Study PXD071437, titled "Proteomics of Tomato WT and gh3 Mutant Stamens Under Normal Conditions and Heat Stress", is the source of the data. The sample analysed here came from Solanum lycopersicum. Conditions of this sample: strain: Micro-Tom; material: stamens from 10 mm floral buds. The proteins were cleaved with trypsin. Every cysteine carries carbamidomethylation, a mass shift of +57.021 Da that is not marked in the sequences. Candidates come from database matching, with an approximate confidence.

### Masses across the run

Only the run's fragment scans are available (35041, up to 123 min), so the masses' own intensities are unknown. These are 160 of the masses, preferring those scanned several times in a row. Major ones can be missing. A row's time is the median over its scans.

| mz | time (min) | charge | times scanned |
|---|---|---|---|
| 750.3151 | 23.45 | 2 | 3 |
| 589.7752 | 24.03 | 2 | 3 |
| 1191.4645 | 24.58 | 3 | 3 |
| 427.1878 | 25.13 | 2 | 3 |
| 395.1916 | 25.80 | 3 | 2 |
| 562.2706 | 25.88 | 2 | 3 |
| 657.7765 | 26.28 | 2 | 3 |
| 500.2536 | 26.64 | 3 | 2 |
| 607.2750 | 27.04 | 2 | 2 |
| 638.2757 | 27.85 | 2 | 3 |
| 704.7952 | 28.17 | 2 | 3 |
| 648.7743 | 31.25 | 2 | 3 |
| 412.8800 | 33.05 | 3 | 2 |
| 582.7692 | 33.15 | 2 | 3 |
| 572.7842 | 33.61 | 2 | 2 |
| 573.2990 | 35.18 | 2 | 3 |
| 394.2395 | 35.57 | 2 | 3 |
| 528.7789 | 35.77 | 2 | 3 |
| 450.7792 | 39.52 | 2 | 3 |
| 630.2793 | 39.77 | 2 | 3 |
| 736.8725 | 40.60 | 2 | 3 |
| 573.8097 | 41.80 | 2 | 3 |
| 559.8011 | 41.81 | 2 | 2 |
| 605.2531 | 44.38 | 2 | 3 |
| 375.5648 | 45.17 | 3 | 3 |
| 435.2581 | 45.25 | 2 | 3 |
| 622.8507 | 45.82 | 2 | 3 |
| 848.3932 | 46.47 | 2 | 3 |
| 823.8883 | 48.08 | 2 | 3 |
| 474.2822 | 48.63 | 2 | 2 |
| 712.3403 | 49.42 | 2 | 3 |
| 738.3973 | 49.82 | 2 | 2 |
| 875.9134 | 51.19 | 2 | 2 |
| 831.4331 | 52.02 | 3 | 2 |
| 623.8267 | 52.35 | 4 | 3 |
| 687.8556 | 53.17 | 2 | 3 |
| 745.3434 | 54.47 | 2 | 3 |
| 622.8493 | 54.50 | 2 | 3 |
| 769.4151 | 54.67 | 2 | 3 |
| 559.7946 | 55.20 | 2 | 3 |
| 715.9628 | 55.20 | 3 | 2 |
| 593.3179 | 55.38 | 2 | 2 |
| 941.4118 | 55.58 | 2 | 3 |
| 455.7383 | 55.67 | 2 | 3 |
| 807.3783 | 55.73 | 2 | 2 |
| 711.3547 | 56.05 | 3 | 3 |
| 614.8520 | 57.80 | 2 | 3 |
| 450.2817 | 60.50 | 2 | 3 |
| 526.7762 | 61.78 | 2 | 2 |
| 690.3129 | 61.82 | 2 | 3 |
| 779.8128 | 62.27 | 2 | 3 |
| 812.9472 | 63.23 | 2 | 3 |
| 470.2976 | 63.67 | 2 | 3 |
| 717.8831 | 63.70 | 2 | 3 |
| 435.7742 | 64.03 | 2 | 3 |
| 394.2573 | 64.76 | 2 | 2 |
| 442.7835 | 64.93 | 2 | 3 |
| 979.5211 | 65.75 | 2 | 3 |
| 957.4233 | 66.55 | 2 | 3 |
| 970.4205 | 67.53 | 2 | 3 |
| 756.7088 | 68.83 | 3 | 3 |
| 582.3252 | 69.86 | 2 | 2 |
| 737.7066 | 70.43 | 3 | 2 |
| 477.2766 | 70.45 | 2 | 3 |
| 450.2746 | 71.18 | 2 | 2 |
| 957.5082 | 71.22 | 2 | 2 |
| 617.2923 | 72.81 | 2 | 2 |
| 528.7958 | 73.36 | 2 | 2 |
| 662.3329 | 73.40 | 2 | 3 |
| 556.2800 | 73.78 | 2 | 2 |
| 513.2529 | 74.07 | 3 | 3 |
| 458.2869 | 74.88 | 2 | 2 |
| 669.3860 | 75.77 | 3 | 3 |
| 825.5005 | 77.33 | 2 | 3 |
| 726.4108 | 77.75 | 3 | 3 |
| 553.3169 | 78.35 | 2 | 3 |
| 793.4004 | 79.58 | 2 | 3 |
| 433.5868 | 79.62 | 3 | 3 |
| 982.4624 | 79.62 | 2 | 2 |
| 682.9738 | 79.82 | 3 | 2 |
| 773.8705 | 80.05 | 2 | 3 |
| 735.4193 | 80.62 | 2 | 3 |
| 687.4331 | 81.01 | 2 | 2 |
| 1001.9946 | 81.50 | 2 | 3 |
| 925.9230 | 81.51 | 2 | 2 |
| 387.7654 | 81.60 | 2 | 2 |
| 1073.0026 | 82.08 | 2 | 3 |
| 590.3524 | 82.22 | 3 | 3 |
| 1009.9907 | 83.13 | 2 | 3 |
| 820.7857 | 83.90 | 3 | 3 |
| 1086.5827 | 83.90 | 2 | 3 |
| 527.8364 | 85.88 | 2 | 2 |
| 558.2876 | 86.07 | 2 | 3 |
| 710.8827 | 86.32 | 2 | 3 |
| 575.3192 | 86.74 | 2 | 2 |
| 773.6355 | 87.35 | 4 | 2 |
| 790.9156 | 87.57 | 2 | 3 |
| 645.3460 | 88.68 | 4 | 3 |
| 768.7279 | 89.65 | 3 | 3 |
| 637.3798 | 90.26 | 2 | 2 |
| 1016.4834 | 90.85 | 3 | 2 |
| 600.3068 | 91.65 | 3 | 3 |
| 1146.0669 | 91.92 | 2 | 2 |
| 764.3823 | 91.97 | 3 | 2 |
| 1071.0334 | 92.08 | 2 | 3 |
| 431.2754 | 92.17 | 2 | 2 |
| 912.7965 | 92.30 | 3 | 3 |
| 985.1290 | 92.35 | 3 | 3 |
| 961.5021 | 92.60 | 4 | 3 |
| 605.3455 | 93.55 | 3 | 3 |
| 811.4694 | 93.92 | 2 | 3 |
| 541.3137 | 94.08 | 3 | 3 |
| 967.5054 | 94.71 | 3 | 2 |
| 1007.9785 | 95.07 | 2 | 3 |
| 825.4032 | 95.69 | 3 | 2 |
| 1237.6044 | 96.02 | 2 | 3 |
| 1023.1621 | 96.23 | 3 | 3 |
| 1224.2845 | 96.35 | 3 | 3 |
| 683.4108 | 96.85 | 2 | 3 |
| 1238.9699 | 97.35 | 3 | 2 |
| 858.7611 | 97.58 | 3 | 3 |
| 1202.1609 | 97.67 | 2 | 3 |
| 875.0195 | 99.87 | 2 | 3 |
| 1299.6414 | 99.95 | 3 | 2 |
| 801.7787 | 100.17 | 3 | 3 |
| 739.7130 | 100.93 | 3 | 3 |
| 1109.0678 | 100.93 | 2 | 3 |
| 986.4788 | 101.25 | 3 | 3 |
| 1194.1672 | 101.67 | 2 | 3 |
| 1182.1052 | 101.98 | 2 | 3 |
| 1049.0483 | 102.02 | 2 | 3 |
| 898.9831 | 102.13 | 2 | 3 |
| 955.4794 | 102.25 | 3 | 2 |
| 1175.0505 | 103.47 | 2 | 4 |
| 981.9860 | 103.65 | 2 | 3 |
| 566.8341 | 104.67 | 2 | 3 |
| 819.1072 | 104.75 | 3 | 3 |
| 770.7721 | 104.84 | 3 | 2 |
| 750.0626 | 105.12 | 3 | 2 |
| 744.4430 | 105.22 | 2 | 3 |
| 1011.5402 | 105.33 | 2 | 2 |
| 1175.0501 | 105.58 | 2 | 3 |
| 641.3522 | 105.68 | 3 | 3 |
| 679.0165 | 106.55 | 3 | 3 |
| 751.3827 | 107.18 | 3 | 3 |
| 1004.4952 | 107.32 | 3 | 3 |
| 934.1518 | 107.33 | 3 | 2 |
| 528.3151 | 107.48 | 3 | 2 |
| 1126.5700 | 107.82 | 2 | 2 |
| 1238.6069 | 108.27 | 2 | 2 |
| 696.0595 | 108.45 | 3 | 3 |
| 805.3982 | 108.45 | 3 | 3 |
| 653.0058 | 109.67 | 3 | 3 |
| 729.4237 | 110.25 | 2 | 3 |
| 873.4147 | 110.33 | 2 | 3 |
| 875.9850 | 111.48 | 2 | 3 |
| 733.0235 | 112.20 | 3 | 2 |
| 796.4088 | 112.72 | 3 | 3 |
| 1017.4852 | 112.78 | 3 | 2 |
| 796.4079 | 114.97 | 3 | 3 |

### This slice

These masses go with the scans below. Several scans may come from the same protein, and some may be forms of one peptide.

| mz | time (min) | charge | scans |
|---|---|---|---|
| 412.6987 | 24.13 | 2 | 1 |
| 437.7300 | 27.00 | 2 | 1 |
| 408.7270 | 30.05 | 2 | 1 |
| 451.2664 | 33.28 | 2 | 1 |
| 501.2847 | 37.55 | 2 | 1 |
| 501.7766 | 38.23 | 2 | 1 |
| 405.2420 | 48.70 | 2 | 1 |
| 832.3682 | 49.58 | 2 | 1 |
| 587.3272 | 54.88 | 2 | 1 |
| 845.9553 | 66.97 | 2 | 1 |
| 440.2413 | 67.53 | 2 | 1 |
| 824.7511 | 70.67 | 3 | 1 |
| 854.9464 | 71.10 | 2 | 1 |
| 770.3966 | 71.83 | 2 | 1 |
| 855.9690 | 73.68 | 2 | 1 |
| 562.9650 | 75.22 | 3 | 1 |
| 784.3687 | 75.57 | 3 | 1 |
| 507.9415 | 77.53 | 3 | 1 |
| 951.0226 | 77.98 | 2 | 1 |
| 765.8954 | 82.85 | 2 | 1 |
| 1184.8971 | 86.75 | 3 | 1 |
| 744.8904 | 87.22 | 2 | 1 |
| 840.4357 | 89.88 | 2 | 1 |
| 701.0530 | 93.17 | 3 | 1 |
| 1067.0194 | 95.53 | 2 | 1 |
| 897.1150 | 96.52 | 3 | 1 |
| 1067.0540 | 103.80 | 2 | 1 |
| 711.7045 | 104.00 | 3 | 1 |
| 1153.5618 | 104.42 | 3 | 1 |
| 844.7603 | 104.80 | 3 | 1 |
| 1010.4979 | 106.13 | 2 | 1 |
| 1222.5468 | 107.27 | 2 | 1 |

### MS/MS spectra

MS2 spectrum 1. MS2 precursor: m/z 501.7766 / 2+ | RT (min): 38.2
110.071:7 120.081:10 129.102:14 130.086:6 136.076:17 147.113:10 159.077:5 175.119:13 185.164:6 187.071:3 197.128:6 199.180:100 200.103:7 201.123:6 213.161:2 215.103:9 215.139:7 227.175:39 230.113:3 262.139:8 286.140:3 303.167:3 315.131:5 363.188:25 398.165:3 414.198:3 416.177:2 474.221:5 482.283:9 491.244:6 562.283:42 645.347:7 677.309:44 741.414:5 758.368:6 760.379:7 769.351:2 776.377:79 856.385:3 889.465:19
Annotated peaks: y1-H2O = 129.102, y1-NH3 = 130.086, y1 = 147.113, internal DA-CO = 159.077, internal LV-CO = 185.164, internal DA = 187.071, a2 = 199.180, internal AQ = 200.103, internal LV = 213.161, internal VD = 215.103, b2 = 227.175, internal QT = 230.113, y2 = 262.139, internal VDA = 286.140, internal DAQ = 315.131, y3 = 363.188, internal VDAQ = 414.198, internal DAQT = 416.177, y4-NH3 = 474.221, y4 = 491.244, y5 = 562.283, y6 = 677.309, b7 = 741.414, y7-H2O = 758.368, y7 = 776.377, y8 = 889.465
Candidate: LLVDAQTDK
Confidence: 0.99

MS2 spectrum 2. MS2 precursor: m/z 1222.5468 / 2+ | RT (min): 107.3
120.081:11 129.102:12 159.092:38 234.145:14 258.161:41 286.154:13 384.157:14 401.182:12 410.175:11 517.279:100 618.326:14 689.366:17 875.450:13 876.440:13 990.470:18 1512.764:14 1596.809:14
Annotated peaks: immonium F = 120.081, y1-H2O = 129.102, immonium W = 159.092, y2 = 234.145, a2 = 258.161, b2 = 286.154, b3 = 401.182, internal DFF = 410.175, y4 = 517.279, y5 = 618.326, y6 = 689.366, y7 = 875.450, y8 = 990.470
Candidate: WVDFFDNDSQSIDWATPWSK
Confidence: 0.90

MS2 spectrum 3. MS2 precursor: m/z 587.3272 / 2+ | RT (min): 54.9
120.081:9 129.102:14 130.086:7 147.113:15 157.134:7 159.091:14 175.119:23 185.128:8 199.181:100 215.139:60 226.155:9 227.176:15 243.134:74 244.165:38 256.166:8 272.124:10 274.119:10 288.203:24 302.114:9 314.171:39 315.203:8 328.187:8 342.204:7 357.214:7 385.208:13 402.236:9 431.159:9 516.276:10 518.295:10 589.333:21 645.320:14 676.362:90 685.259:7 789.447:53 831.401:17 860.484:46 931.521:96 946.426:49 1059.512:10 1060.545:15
Annotated peaks: internal AL-CO = 157.134, y1 = 175.119, internal AL = 185.128, a2 = 215.139, b2 = 243.134, internal AAL = 256.166, internal EAA = 272.124, y2 = 288.203, b3 = 314.171, a4 = 357.214, b4 = 385.208, y4 = 518.295, y5 = 589.333, y6 = 676.362, y7 = 789.447, y8 = 860.484, y9 = 931.521
Candidate: LEAALSATEIR
Confidence: 0.99
Probably co-isolated: IIDWENSAPK [z=2] - y1 = 147.113, b2 = 227.176, y2 = 244.165, y3 = 315.203, b3 = 342.204, y4 = 402.236, y5 = 516.276, y6 = 645.320, y7 = 831.401, y8 = 946.426, y9 = 1059.512

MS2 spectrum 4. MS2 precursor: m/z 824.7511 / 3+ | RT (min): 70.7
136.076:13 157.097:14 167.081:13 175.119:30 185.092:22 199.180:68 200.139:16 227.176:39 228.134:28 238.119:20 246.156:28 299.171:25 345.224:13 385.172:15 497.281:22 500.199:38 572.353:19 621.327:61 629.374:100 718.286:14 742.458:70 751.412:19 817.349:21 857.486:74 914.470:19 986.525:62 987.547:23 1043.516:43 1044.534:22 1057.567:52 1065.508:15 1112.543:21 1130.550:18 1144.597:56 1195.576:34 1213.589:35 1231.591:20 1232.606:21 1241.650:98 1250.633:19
Annotated peaks: immonium Y = 136.076, internal PS-CO = 157.097, internal PS-H2O = 167.081, y1 = 175.119, internal PS = 185.092, a2 = 199.180, internal NL-CO = 200.139, b2 = 227.176, internal NL = 228.134, y2 = 246.156, y3 = 345.224, internal PSAE = 385.172, internal PSAED = 500.199, y5 = 572.353, y12 2+ = 621.327, y6 = 629.374, y7 = 742.458, b7 = 751.412, y8 = 857.486, b8 = 914.470, y9 = 986.525, b9 = 1043.516, y10 = 1057.567, b10-H2O = 1112.543, b10 = 1130.550, y11 = 1144.597, b11-H2O = 1213.589, b11 = 1231.591, b11 isotope = 1232.606, y12 = 1241.650
Candidate: LIVSSHNYESTPSAEDLGNLVAR
Confidence: 0.99

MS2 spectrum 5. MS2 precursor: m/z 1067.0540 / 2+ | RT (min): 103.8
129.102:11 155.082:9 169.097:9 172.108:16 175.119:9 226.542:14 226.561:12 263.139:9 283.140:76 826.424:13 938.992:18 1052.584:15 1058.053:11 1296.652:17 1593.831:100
Annotated peaks: internal PG = 155.082, b2-H2O = 169.097, y1 = 175.119, internal PGQ = 283.140, y6 = 826.424, y8 = 1052.584, precursor-H2O 2+ = 1058.053, y10 = 1296.652, y13 = 1593.831
Candidate: VSAPGQPTVEDLLNLYNFR
Confidence: 0.90

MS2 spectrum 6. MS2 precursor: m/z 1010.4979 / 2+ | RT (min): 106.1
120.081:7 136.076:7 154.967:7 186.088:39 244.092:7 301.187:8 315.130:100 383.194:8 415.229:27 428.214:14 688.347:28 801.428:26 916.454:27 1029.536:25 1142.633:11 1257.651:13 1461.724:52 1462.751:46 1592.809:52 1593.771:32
Annotated peaks: immonium F = 120.081, b2 = 186.088, internal NE = 244.092, y3 = 301.187, b3 = 315.130, y4 = 415.229, b4 = 428.214, y6 = 688.347, y7 = 801.428, y8 = 916.454, y9 = 1029.536, y10 = 1142.633, y11 = 1257.651
Candidate: ANEIMGFDLLDICINGPK
Confidence: 0.99

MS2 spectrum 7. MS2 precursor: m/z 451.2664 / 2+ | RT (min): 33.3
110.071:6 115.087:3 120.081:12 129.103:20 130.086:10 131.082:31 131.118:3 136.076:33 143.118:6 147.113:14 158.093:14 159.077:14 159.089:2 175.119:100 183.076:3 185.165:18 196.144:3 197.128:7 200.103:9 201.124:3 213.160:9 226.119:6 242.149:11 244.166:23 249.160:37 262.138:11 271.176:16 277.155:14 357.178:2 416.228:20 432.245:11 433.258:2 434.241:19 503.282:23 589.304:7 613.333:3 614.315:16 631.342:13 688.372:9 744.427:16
Annotated peaks: no assignments
Candidate: none found

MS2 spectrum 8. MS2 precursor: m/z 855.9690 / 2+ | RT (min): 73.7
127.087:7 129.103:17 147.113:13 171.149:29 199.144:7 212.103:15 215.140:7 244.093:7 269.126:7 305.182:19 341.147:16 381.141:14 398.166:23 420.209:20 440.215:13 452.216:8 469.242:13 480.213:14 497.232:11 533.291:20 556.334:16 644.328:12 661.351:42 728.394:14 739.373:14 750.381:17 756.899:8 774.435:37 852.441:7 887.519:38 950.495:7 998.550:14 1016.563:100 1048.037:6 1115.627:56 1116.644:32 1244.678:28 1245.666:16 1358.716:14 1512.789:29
Annotated peaks: y1-H2O = 129.103, y1 = 147.113, a2 = 171.149, b2 = 199.144, internal PN = 212.103, internal NE = 244.093, internal GPN = 269.126, y3 = 305.182, internal PNE = 341.147, internal GPNE = 398.166, y4 = 420.209, internal PNEV = 440.215, y5 = 533.291, y6-NH3 = 644.328, y6 = 661.351, y13 2+ = 728.394, y14 2+ = 756.899, y7 = 774.435, y8 = 887.519, y9-H2O = 998.550, y9 = 1016.563, y10 = 1115.627, y11 = 1244.678, y12 = 1358.716, y14 = 1512.789
Candidate: VVGPNEVELIQLDGTK
Confidence: 0.99

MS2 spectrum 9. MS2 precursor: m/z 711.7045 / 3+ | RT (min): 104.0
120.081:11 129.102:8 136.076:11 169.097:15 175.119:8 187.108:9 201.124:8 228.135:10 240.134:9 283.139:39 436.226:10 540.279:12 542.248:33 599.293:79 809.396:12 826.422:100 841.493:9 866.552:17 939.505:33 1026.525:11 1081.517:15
Annotated peaks: immonium F = 120.081, immonium Y = 136.076, b2-H2O = 169.097, y1 = 175.119, b2 = 187.108, internal TV = 201.124, internal LN = 228.135, b3-H2O = 240.134, internal PGQ = 283.139, y3 = 436.226, b6 = 540.279, internal PTVED = 542.248, y4 = 599.293, y6-NH3 = 809.396, y6 = 826.422, y7 = 939.505, b11 = 1081.517
Candidate: VSAPGQPTVEDLLNLYNFR
Confidence: 0.90

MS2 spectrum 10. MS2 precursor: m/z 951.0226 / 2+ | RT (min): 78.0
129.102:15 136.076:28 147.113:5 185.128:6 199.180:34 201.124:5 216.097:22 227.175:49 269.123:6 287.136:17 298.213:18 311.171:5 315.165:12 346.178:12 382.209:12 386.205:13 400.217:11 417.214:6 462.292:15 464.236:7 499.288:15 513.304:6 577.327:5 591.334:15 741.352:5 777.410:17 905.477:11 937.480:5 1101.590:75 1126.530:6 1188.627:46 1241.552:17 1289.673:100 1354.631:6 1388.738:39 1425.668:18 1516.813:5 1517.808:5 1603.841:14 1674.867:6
Annotated peaks: y1-H2O = 129.102, y1 = 147.113, internal LA = 185.128, a2 = 199.180, internal SQ = 216.097, b2 = 227.175, internal ASQ-H2O = 269.123, internal ASQ = 287.136, b3 = 298.213, internal SQV = 315.165, internal ASQV = 386.205, internal LASQ = 400.217, y4 = 462.292, b5 = 513.304, y5 = 591.334, internal PVQWET = 741.352, y6 = 777.410, y7 = 905.477, y9 = 1101.590, y10 = 1188.627, y11 = 1289.673, y12 = 1388.738, y13 = 1516.813, y13 isotope = 1517.808, y14 = 1603.841, y15 = 1674.867
Candidate: ILASQVTSPVQWETTIK
Confidence: 0.99
Probably co-isolated: LSYIALDYEQEIETSK [z=2] - b2 = 201.124, y4 = 464.236, y9 = 1126.530, y10 = 1241.552, y11 = 1354.631, y12 = 1425.668

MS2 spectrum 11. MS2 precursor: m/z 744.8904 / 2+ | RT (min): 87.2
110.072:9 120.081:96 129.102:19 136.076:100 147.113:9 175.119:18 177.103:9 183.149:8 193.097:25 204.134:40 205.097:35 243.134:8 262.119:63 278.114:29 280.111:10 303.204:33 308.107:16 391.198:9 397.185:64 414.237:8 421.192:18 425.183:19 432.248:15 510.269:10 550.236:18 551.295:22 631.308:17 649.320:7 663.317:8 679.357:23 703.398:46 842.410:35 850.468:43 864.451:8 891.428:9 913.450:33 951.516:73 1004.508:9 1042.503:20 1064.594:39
Annotated peaks: immonium F = 120.081, y1-H2O = 129.102, immonium Y = 136.076, y1 = 147.113, a2 = 177.103, y2 = 204.134, b2 = 205.097, internal LE = 243.134, b3 = 262.119, internal GGY = 278.114, y3 = 303.204, internal GGYL = 391.198, a4 = 397.185, y4-H2O = 414.237, b4 = 425.183, y4 = 432.248, y7 = 703.398, y8 = 850.468, y9 = 951.516, y10 = 1064.594
Candidate: FGGYLTFGTLEVGK
Confidence: 0.99
Probably co-isolated: CFLELQVDGEEAYQTFQR [z=3] - y1 = 175.119, b2 = 308.107, b3 = 421.192, b4 = 550.236, y4 = 551.295, b5 = 663.317, y5 = 679.357, y7 = 913.450, y8 = 1042.503

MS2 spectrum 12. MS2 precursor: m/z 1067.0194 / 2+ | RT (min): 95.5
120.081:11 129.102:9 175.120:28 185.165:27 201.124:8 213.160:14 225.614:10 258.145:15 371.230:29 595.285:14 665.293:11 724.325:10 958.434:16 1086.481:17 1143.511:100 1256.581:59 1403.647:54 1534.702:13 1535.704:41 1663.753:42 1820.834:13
Annotated peaks: immonium F = 120.081, y1 = 175.120, a2 = 185.165, internal VT = 201.124, b2 = 213.160, internal VTG = 258.145, b4 = 371.230, y4 = 595.285, y5 = 724.325, y7 = 958.434, y8 = 1086.481, y9 = 1143.511, y10 = 1256.581, y11 = 1403.647, y12 = 1534.702, y13 = 1663.753
Candidate: IVTGVEMFIGQAYEQYER
Confidence: 0.99

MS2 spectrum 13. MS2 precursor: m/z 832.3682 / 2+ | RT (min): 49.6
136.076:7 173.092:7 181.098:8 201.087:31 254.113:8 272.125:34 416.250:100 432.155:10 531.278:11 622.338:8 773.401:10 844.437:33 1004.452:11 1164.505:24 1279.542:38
Annotated peaks: a2 = 173.092, b2 = 201.087, b3-H2O = 254.113, b3 = 272.125, y4 = 416.250, y5 = 531.278, y7 = 773.401, y8 = 844.437, y10 = 1164.505, y11 = 1279.542
Candidate: EAALDCCAEIDPTAK
Confidence: 0.99

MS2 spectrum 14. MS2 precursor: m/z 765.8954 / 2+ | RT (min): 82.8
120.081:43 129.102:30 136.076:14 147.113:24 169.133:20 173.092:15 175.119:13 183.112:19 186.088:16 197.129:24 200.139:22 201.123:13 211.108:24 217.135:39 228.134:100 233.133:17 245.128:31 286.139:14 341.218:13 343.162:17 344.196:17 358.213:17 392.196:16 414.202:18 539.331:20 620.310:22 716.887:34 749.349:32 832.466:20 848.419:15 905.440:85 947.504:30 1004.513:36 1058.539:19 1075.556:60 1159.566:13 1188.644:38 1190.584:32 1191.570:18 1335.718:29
Annotated peaks: y1-H2O = 129.102, y1 = 147.113, a2 = 200.139, b2-NH3 = 211.108, b2 = 228.134, internal DAV = 286.139, b3 = 341.218, internal NLD = 343.162, y3 = 392.196, internal NLDA = 414.202, y5 = 620.310, y6 = 749.349, y7 = 848.419, y8 = 905.440, y9 = 1004.513, y10 = 1075.556
Candidate: LNLDAVGVELDNMK
Confidence: 0.99

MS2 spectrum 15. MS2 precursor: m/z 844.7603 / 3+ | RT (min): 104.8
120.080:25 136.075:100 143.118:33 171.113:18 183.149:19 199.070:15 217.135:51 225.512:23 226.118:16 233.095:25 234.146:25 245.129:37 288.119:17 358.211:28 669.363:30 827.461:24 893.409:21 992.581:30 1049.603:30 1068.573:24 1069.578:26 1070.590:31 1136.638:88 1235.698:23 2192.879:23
Annotated peaks: immonium F = 120.080, immonium Y = 136.075, a2 = 143.118, b2 = 171.113, internal SEA = 288.119, y5 = 669.363, b9 = 893.409, y8 = 992.581, y9 = 1049.603, y10 = 1136.638, y11 = 1235.698
Candidate: AVSEASSNFGPSYVSGPIIFVFEK
Confidence: 0.90

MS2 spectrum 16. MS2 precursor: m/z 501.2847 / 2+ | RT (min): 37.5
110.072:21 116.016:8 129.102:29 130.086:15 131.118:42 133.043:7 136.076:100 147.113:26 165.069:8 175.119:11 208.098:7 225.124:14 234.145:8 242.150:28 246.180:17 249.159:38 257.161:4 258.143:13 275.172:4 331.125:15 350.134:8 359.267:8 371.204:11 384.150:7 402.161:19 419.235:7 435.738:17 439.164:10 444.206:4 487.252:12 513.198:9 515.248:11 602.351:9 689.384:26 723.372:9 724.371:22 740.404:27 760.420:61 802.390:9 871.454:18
Annotated peaks: y1-H2O = 129.102, y1-NH3 = 130.086, y1 = 147.113, b2-NH3 = 225.124, b2 = 242.150, y2 = 246.180, internal SGAD = 331.125, y3 = 359.267, y9-H2O 2+ = 435.738, y6 = 602.351, y7 = 689.384, y8 = 760.420, y9-NH3 = 871.454
Candidate: IQASGADIVK
Confidence: 0.99

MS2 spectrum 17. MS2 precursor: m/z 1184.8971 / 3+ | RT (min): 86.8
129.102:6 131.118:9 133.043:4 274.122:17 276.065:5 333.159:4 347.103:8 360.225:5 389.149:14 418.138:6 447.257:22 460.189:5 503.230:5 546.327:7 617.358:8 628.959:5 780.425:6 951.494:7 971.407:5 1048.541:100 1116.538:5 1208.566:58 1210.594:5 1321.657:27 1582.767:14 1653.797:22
Annotated peaks: y1-H2O = 129.102, immonium C(cam) = 133.043, b2 = 274.122, internal CD = 276.065, internal CDA = 347.103, y4 = 360.225, b3 = 389.149, internal CDAA = 418.138, y5 = 447.257, b4 = 460.189, y6 = 546.327, y7 = 617.358, y8 = 780.425, y10 = 951.494, y11 = 1048.541, y12 = 1208.566, y13 = 1321.657, y15 = 1582.767, y16 = 1653.797
Candidate: LCDAANEEVDEANKVQIANFLCPGNYAVSGGVK
Confidence: 0.90

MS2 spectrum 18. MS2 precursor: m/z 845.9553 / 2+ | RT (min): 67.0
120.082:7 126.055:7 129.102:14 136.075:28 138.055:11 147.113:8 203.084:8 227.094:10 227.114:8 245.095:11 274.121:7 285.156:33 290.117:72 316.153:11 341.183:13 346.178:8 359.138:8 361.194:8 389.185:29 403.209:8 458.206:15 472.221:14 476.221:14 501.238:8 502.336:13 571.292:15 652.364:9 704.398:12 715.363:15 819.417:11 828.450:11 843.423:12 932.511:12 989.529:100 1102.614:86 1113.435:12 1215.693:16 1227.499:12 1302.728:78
Annotated peaks: y1-H2O = 129.102, y1 = 147.113, internal AM = 203.084, b3 = 290.117, internal LDS = 316.153, a4 = 361.194, b4 = 389.185, b5-H2O = 458.206, b5 = 476.221, y4 = 502.336, b6-H2O = 571.292, y6 = 704.398, y7 = 819.417, y8 = 932.511, y9 = 989.529, y10 = 1102.614, y11 = 1215.693, y12 = 1302.728
Candidate: SAMVSIIGLDSDKVQK
Confidence: 0.99

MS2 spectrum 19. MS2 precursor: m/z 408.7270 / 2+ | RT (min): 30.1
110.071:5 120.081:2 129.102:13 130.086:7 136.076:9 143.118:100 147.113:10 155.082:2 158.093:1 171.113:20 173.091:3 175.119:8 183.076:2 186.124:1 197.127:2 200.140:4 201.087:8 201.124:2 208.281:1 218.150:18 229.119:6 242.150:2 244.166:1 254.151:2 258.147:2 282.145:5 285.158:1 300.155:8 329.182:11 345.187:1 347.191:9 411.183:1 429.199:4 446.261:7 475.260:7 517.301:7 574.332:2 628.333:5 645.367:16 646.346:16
Annotated peaks: y1-H2O = 129.102, y1-NH3 = 130.086, a2 = 143.118, y1 = 147.113, b2 = 171.113, internal EA-CO = 173.091, internal EA-H2O = 183.076, y2-H2O = 200.140, internal EA = 201.087, y2-NH3 = 201.124, y2 = 218.150, internal VE = 229.119, b3-H2O = 282.145, b3 = 300.155, y3-H2O = 329.182, y3 = 347.191, internal EAVE = 429.199, y4 = 446.261, y5 = 517.301, y6-H2O = 628.333, y6 = 646.346
Candidate: GIEAVEAK
Confidence: 0.99

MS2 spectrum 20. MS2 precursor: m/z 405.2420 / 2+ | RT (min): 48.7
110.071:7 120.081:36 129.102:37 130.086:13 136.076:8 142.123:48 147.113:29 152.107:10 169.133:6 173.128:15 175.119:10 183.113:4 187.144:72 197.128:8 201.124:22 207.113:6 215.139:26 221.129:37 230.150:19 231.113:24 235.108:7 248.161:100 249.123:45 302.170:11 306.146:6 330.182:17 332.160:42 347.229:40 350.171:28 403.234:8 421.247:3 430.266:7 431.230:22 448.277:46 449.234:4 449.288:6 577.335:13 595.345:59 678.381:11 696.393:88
Annotated peaks: immonium F = 120.081, y1-H2O = 129.102, y1-NH3 = 130.086, y1 = 147.113, internal TV-CO = 173.128, internal TV-H2O = 183.113, a2 = 187.144, b2-H2O = 197.128, internal TV = 201.124, b2 = 215.139, internal TF-CO = 221.129, y2-H2O = 230.150, internal TF-H2O = 231.113, y2 = 248.161, internal TF = 249.123, internal TVT = 302.170, internal TFT-H2O = 332.160, y3 = 347.229, internal TFT = 350.171, y4-H2O = 430.266, y4 = 448.277, y5-H2O = 577.335, y5 = 595.345, y6-H2O = 678.381, y6 = 696.393
Candidate: ITFTVTK
Confidence: 0.99

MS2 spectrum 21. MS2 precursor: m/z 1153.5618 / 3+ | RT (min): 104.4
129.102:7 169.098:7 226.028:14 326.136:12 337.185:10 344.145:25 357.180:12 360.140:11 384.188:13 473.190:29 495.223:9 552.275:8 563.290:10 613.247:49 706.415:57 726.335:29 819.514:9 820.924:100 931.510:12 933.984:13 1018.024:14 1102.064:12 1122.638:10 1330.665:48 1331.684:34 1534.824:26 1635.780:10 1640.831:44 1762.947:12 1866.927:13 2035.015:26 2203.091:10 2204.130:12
Annotated peaks: y1-H2O = 129.102, internal PA = 169.098, b3-H2O = 326.136, internal PAPA = 337.185, b3 = 344.145, internal TEE = 360.140, internal PSAQ = 384.188, b4 = 473.190, internal PSAQPA = 552.275, b6-H2O = 613.247, b7-H2O = 726.335, y16 2+ = 820.924, y9 = 931.510, y18 2+ = 933.984, y20 2+ = 1018.024, y22 2+ = 1102.064, y16 = 1640.831, y18 = 1866.927, y20 = 2035.015, y22 = 2203.091
Candidate: (ac)-ATEEGTIEPSAQPAPAPEPPSEEAVAAVVDEISK
Confidence: 0.60
Runners-up: none of these 0.40

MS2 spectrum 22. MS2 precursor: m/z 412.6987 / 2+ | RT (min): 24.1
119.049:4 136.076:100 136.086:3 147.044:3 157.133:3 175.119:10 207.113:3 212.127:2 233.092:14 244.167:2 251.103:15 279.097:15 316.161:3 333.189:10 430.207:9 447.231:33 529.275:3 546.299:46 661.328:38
Annotated peaks: immonium Y = 136.076, y1 = 175.119, a2 = 251.103, b2 = 279.097, y3-NH3 = 316.161, y3 = 333.189, y4-NH3 = 430.207, y4 = 447.231, y5-NH3 = 529.275, y5 = 546.299, y6 = 661.328
Candidate: YDVNTGR
Confidence: 0.99

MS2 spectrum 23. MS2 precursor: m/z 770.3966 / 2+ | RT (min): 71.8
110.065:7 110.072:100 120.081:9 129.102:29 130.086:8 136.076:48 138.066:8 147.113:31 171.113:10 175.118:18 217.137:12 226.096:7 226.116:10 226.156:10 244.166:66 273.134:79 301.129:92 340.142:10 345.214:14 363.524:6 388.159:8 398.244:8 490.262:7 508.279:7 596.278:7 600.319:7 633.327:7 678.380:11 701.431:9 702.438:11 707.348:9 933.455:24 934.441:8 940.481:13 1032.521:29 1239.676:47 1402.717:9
Annotated peaks: immonium H = 110.072, immonium F = 120.081, y1-H2O = 129.102, y1-NH3 = 130.086, immonium Y = 136.076, y1 = 147.113, internal AV = 171.113, y2-H2O = 226.156, y2 = 244.166, a2 = 273.134, b2 = 301.129, y3 = 345.214, b3 = 388.159, y4-H2O = 490.262, y4 = 508.279, b5 = 600.319, y6 = 678.380, b8 = 933.455, y8 = 940.481, b9 = 1032.521, y11 = 1239.676, y12 = 1402.717
Candidate: HYSLVFDAVYTPK
Confidence: 0.99

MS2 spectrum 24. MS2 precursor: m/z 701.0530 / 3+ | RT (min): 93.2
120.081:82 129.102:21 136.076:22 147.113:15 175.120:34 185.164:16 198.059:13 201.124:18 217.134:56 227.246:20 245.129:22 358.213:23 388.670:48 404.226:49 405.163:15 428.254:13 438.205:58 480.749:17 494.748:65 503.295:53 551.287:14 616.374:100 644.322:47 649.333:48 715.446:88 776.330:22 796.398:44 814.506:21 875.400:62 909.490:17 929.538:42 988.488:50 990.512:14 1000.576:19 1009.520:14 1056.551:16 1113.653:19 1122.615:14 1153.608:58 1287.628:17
Annotated peaks: y1 = 175.120, b7 2+ = 388.670, y4 = 404.226, b8 2+ = 438.205, b9 2+ = 494.748, y5 = 503.295, b10 2+ = 551.287, y6 = 616.374, b12 2+ = 644.322, y7 = 715.446, b7 = 776.330, y8 = 814.506, b8 = 875.400, y9 = 929.538, b9 = 988.488, y10 = 1000.576, y11 = 1113.653, b12 = 1287.628
Candidate: VHTDHGEVILADVVLVATGR
Confidence: 0.98

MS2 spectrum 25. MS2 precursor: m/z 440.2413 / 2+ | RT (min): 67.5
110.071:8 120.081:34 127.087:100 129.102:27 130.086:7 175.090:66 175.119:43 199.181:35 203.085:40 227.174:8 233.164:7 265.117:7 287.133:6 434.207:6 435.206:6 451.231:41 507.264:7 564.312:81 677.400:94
Annotated peaks: immonium F = 120.081, a2 = 175.090, y1 = 175.119, internal IL-CO = 199.181, b2 = 203.085, internal IL = 227.174, y2-NH3 = 287.133, y3-NH3 = 434.207, y3 = 451.231, y4 = 564.312, y5 = 677.400
Candidate: AMILFER
Confidence: 0.99

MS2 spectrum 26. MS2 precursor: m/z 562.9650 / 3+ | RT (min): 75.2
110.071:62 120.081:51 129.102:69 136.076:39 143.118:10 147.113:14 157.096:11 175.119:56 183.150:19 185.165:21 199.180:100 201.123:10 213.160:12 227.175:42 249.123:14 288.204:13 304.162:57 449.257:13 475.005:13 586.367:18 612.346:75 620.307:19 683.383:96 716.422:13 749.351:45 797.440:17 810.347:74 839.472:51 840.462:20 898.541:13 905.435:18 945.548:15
Against scan 14, the neutral mass is about 156.10 Da heavier. Shared peaks include that scan's y1, y5, y6 and y8.
Annotated peaks: y1-H2O = 129.102, y1 = 147.113, b5 = 612.346, y5 = 620.307, b6 = 683.383, y6 = 749.351, b8 = 839.472, y8 = 905.435
Candidate: RLNLDAVGVELDNMK
Confidence: 0.99

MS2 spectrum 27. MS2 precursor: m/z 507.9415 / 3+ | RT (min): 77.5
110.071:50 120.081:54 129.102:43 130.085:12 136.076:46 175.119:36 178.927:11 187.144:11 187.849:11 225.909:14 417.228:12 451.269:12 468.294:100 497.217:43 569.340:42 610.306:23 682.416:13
Annotated peaks: immonium H = 110.071, y1 = 175.119, y4-NH3 = 451.269, y4 = 468.294, b4 = 497.217, y5 = 569.340, b5 = 610.306, y6 = 682.416
Candidate: HMDILETLTPPVR
Confidence: 0.99

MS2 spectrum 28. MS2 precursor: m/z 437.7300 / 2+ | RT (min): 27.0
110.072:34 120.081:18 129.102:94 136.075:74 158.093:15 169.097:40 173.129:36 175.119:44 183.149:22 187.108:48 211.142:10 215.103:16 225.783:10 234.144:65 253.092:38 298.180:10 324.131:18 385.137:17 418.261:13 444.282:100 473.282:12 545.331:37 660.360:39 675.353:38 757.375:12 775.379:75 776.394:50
Annotated peaks: y1-H2O = 129.102, a2 = 187.108, b2 = 215.103, y2 = 234.144, y4 = 444.282, y5 = 545.331, y6 = 660.360, y7-H2O = 757.375, y7 = 775.379
Candidate: VDDTPISK
Confidence: 0.99

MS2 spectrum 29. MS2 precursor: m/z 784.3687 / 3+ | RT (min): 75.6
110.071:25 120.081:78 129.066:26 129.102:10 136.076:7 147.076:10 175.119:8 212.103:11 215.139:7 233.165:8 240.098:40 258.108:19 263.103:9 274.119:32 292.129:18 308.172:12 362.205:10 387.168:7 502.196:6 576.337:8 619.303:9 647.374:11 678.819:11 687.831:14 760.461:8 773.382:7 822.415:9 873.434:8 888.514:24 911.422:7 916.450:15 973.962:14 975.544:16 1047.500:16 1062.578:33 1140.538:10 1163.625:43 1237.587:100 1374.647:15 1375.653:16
Annotated peaks: immonium H = 110.071, immonium F = 120.081, y1 = 175.119, b2-H2O = 240.098, b2 = 258.108, internal FD = 263.103, internal GIH = 308.172, b3-H2O = 387.168, b4-H2O = 502.196, y11 2+ = 619.303, y12-H2O 2+ = 678.819, y12 2+ = 687.831, y15 2+ = 822.415, y7 = 911.422, y17 2+ = 916.450, y18 2+ = 973.962, y19 2+ = 1047.500, y10 = 1140.538, y11 = 1237.587, y12 = 1374.647, y12 isotope = 1375.653
Candidate: EQFDSTVGIHPSAAEEFVTMR
Confidence: 0.90
Probably co-isolated: GSFITSSGALATLSGAK [z=2] - b3 = 292.129, y4 = 362.205, y6 = 576.337, y7 = 647.374, y8 = 760.461, y10 = 888.514, y11 = 975.544, y12 = 1062.578, y13 = 1163.625

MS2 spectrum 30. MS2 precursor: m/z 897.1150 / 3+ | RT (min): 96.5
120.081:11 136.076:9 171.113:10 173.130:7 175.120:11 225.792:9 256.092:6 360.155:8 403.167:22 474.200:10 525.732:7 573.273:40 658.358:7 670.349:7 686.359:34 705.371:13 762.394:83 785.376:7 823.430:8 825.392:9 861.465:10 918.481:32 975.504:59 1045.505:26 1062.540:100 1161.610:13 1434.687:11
Annotated peaks: immonium F = 120.081, b2 = 171.113, y1 = 175.120, internal PFD = 360.155, internal ICE = 403.167, internal AICE = 474.200, b5 = 573.273, a6 = 658.358, b6 = 686.359, y6 = 705.371, y7 = 762.394, y8 = 861.465, y9 = 918.481, y10 = 975.504, b9 = 1045.505, y11 = 1062.540, y12 = 1161.610
Candidate: VAICELPFDPIGSEVSGGVGGTCVLR
Confidence: 0.99

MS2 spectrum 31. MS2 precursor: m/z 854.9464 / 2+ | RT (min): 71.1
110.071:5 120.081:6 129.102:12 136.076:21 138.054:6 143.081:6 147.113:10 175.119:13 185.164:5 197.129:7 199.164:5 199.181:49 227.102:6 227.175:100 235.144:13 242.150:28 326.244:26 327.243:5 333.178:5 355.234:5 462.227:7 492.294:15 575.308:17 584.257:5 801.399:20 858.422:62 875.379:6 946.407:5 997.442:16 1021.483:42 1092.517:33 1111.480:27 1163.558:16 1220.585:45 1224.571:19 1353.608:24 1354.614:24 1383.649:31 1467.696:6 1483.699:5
Annotated peaks: y1-H2O = 129.102, immonium Y = 136.076, internal AA = 143.081, y1 = 147.113, a2 = 199.181, internal PE = 227.102, b2 = 227.175, b3 = 326.244, y3 = 333.178, y4 = 462.227, y5 = 575.308, internal PELED = 584.257, y7 = 801.399, y8 = 858.422, y9 = 1021.483, y10 = 1092.517, y11 = 1163.558, y12 = 1220.585, y13 = 1383.649
Candidate: ILVYGAAYGPELEDAK
Confidence: 0.99

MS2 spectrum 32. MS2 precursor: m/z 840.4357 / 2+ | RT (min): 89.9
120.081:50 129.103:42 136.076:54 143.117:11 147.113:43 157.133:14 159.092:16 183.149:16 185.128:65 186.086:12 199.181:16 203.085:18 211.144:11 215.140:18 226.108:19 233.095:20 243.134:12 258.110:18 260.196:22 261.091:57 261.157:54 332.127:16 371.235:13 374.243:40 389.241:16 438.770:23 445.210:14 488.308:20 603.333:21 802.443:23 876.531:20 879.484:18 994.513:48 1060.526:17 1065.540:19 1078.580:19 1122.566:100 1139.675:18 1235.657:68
Annotated peaks: y1-H2O = 129.103, immonium Y = 136.076, y1 = 147.113, a2 = 157.133, b2 = 185.128, internal AM = 203.085, internal EL-CO = 215.140, internal ME-CO = 233.095, internal EL = 243.134, y2 = 260.196, internal ME = 261.091, internal AME = 332.127, y3-H2O = 371.235, y3 = 389.241, b4 = 445.210, y4 = 488.308, y5 = 603.333, y7 = 879.484, y8 = 994.513, y9 = 1065.540, y10 = 1122.566, y11 = 1235.657
Candidate: LAMELGADYIDVELK
Confidence: 0.99

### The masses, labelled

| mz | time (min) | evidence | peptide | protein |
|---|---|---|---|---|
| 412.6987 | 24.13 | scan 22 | YDVNTGR | PDZ domain-containing protein (A0A3Q7FMY9) |
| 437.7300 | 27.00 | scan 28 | VDDTPISK | shikimate dehydrogenase (NADP(+)) (O65917) |
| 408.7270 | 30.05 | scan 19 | GIEAVEAK | Malonyl-CoA:ACP transacylase (MAT) domain-containing protein (A0A3Q7ERM4) |
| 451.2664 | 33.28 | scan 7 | no label | - |
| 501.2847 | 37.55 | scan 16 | IQASGADIVK | shikimate dehydrogenase (NADP(+)) (O65917) |
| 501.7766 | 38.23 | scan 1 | LLVDAQTDK | Glutathione reductase (A0A3Q7I8A0) |
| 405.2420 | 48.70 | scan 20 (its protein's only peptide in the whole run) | ITFTVTK | OEE 1 (rests on one peptide) |
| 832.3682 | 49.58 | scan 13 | EAALDCCAEIDPTAK | shikimate dehydrogenase (NADP(+)) (O65917) |
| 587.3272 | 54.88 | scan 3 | LEAALSATEIR | Malonyl-CoA:ACP transacylase (MAT) domain-containing protein (A0A3Q7ERM4) |
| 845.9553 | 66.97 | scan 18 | SAMVSIIGLDSDKVQK | Malonyl-CoA:ACP transacylase (MAT) domain-containing protein (A0A3Q7ERM4) |
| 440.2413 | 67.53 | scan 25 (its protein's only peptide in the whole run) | AMILFER | CAND6/7 N-terminal domain-containing protein (K4D3N9) (rests on one peptide) |
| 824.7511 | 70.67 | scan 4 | LIVSSHNYESTPSAEDLGNLVAR | shikimate dehydrogenase (NADP(+)) (O65917) |
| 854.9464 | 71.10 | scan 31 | ILVYGAAYGPELEDAK | Glutathione reductase (A0A3Q7I8A0) |
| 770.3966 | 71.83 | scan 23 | HYSLVFDAVYTPK | shikimate dehydrogenase (NADP(+)) (O65917) |
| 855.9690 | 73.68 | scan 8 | VVGPNEVELIQLDGTK | Glutathione reductase (A0A3Q7I8A0) |
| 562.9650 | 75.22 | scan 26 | RLNLDAVGVELDNMK | Glutathione reductase (A0A3Q7I8A0) |
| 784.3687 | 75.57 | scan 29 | EQFDSTVGIHPSAAEEFVTMR | Glutathione reductase (A0A3Q7I8A0) |
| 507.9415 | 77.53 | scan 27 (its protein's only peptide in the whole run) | HMDILETLTPPVR | Uncharacterized protein (A0A3Q7GLE2) (rests on one peptide) |
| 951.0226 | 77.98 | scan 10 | ILASQVTSPVQWETTIK | Malonyl-CoA:ACP transacylase (MAT) domain-containing protein (A0A3Q7ERM4) |
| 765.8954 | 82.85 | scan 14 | LNLDAVGVELDNMK | Glutathione reductase (A0A3Q7I8A0) |
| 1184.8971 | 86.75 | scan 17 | LCDAANEEVDEANKVQIANFLCPGNYAVSGGVK | Malonyl-CoA:ACP transacylase (MAT) domain-containing protein (A0A3Q7ERM4) |
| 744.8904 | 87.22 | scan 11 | FGGYLTFGTLEVGK | shikimate dehydrogenase (NADP(+)) (O65917) |
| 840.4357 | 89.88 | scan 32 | LAMELGADYIDVELK | shikimate dehydrogenase (NADP(+)) (O65917) |
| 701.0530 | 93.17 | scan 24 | VHTDHGEVILADVVLVATGR | Glutathione reductase (A0A3Q7I8A0) |
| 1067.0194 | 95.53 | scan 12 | IVTGVEMFIGQAYEQYER | shikimate dehydrogenase (NADP(+)) (O65917) |
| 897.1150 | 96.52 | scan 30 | VAICELPFDPIGSEVSGGVGGTCVLR | Glutathione reductase (A0A3Q7I8A0) |
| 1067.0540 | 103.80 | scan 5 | VSAPGQPTVEDLLNLYNFR | shikimate dehydrogenase (NADP(+)) (O65917) |
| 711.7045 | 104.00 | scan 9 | VSAPGQPTVEDLLNLYNFR | shikimate dehydrogenase (NADP(+)) (O65917) |
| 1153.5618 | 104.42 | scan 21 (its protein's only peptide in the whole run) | (ac)-ATEEGTIEPSAQPAPAPEPPSEEAVAAVVDEISK (uncertain) | Uncharacterized protein (A0A3Q7JPB7), if the peptide is right (rests on one peptide) |
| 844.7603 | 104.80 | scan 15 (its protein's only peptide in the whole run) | AVSEASSNFGPSYVSGPIIFVFEK | Plasma membrane-associated cation-binding protein 1 (A0A3Q7IAT1) (rests on one peptide) |
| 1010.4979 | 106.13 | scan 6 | ANEIMGFDLLDICINGPK | Malonyl-CoA:ACP transacylase (MAT) domain-containing protein (A0A3Q7ERM4) |
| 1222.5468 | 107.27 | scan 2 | WVDFFDNDSQSIDWATPWSK | CAP10B |

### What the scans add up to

- Scans 1, 8, 14, 24, 26, 29, 30 and 31: 8 peptides of Glutathione reductase (A0A3Q7I8A0). These scans cover residues 48-73, 80-95, 145-160, 276-295, 301-315, 423-431 and 473-493 of its 508 residues.
- Scans 3, 6, 10, 17, 18 and 19: 6 peptides of Malonyl-CoA:ACP transacylase (MAT) domain-containing protein (A0A3Q7ERM4). These scans cover residues 87-104, 240-296, 326-336 and 360-376 of its 413 residues.
- Scans 4, 5, 9, 11, 12, 13, 16, 23, 28 and 32: 9 peptides of shikimate dehydrogenase (NADP(+)) (LOC543548, O65917). These scans cover residues 123-137, 156-188, 232-264, 333-347, 471-478, 483-495 and 510-527 of its 545 residues.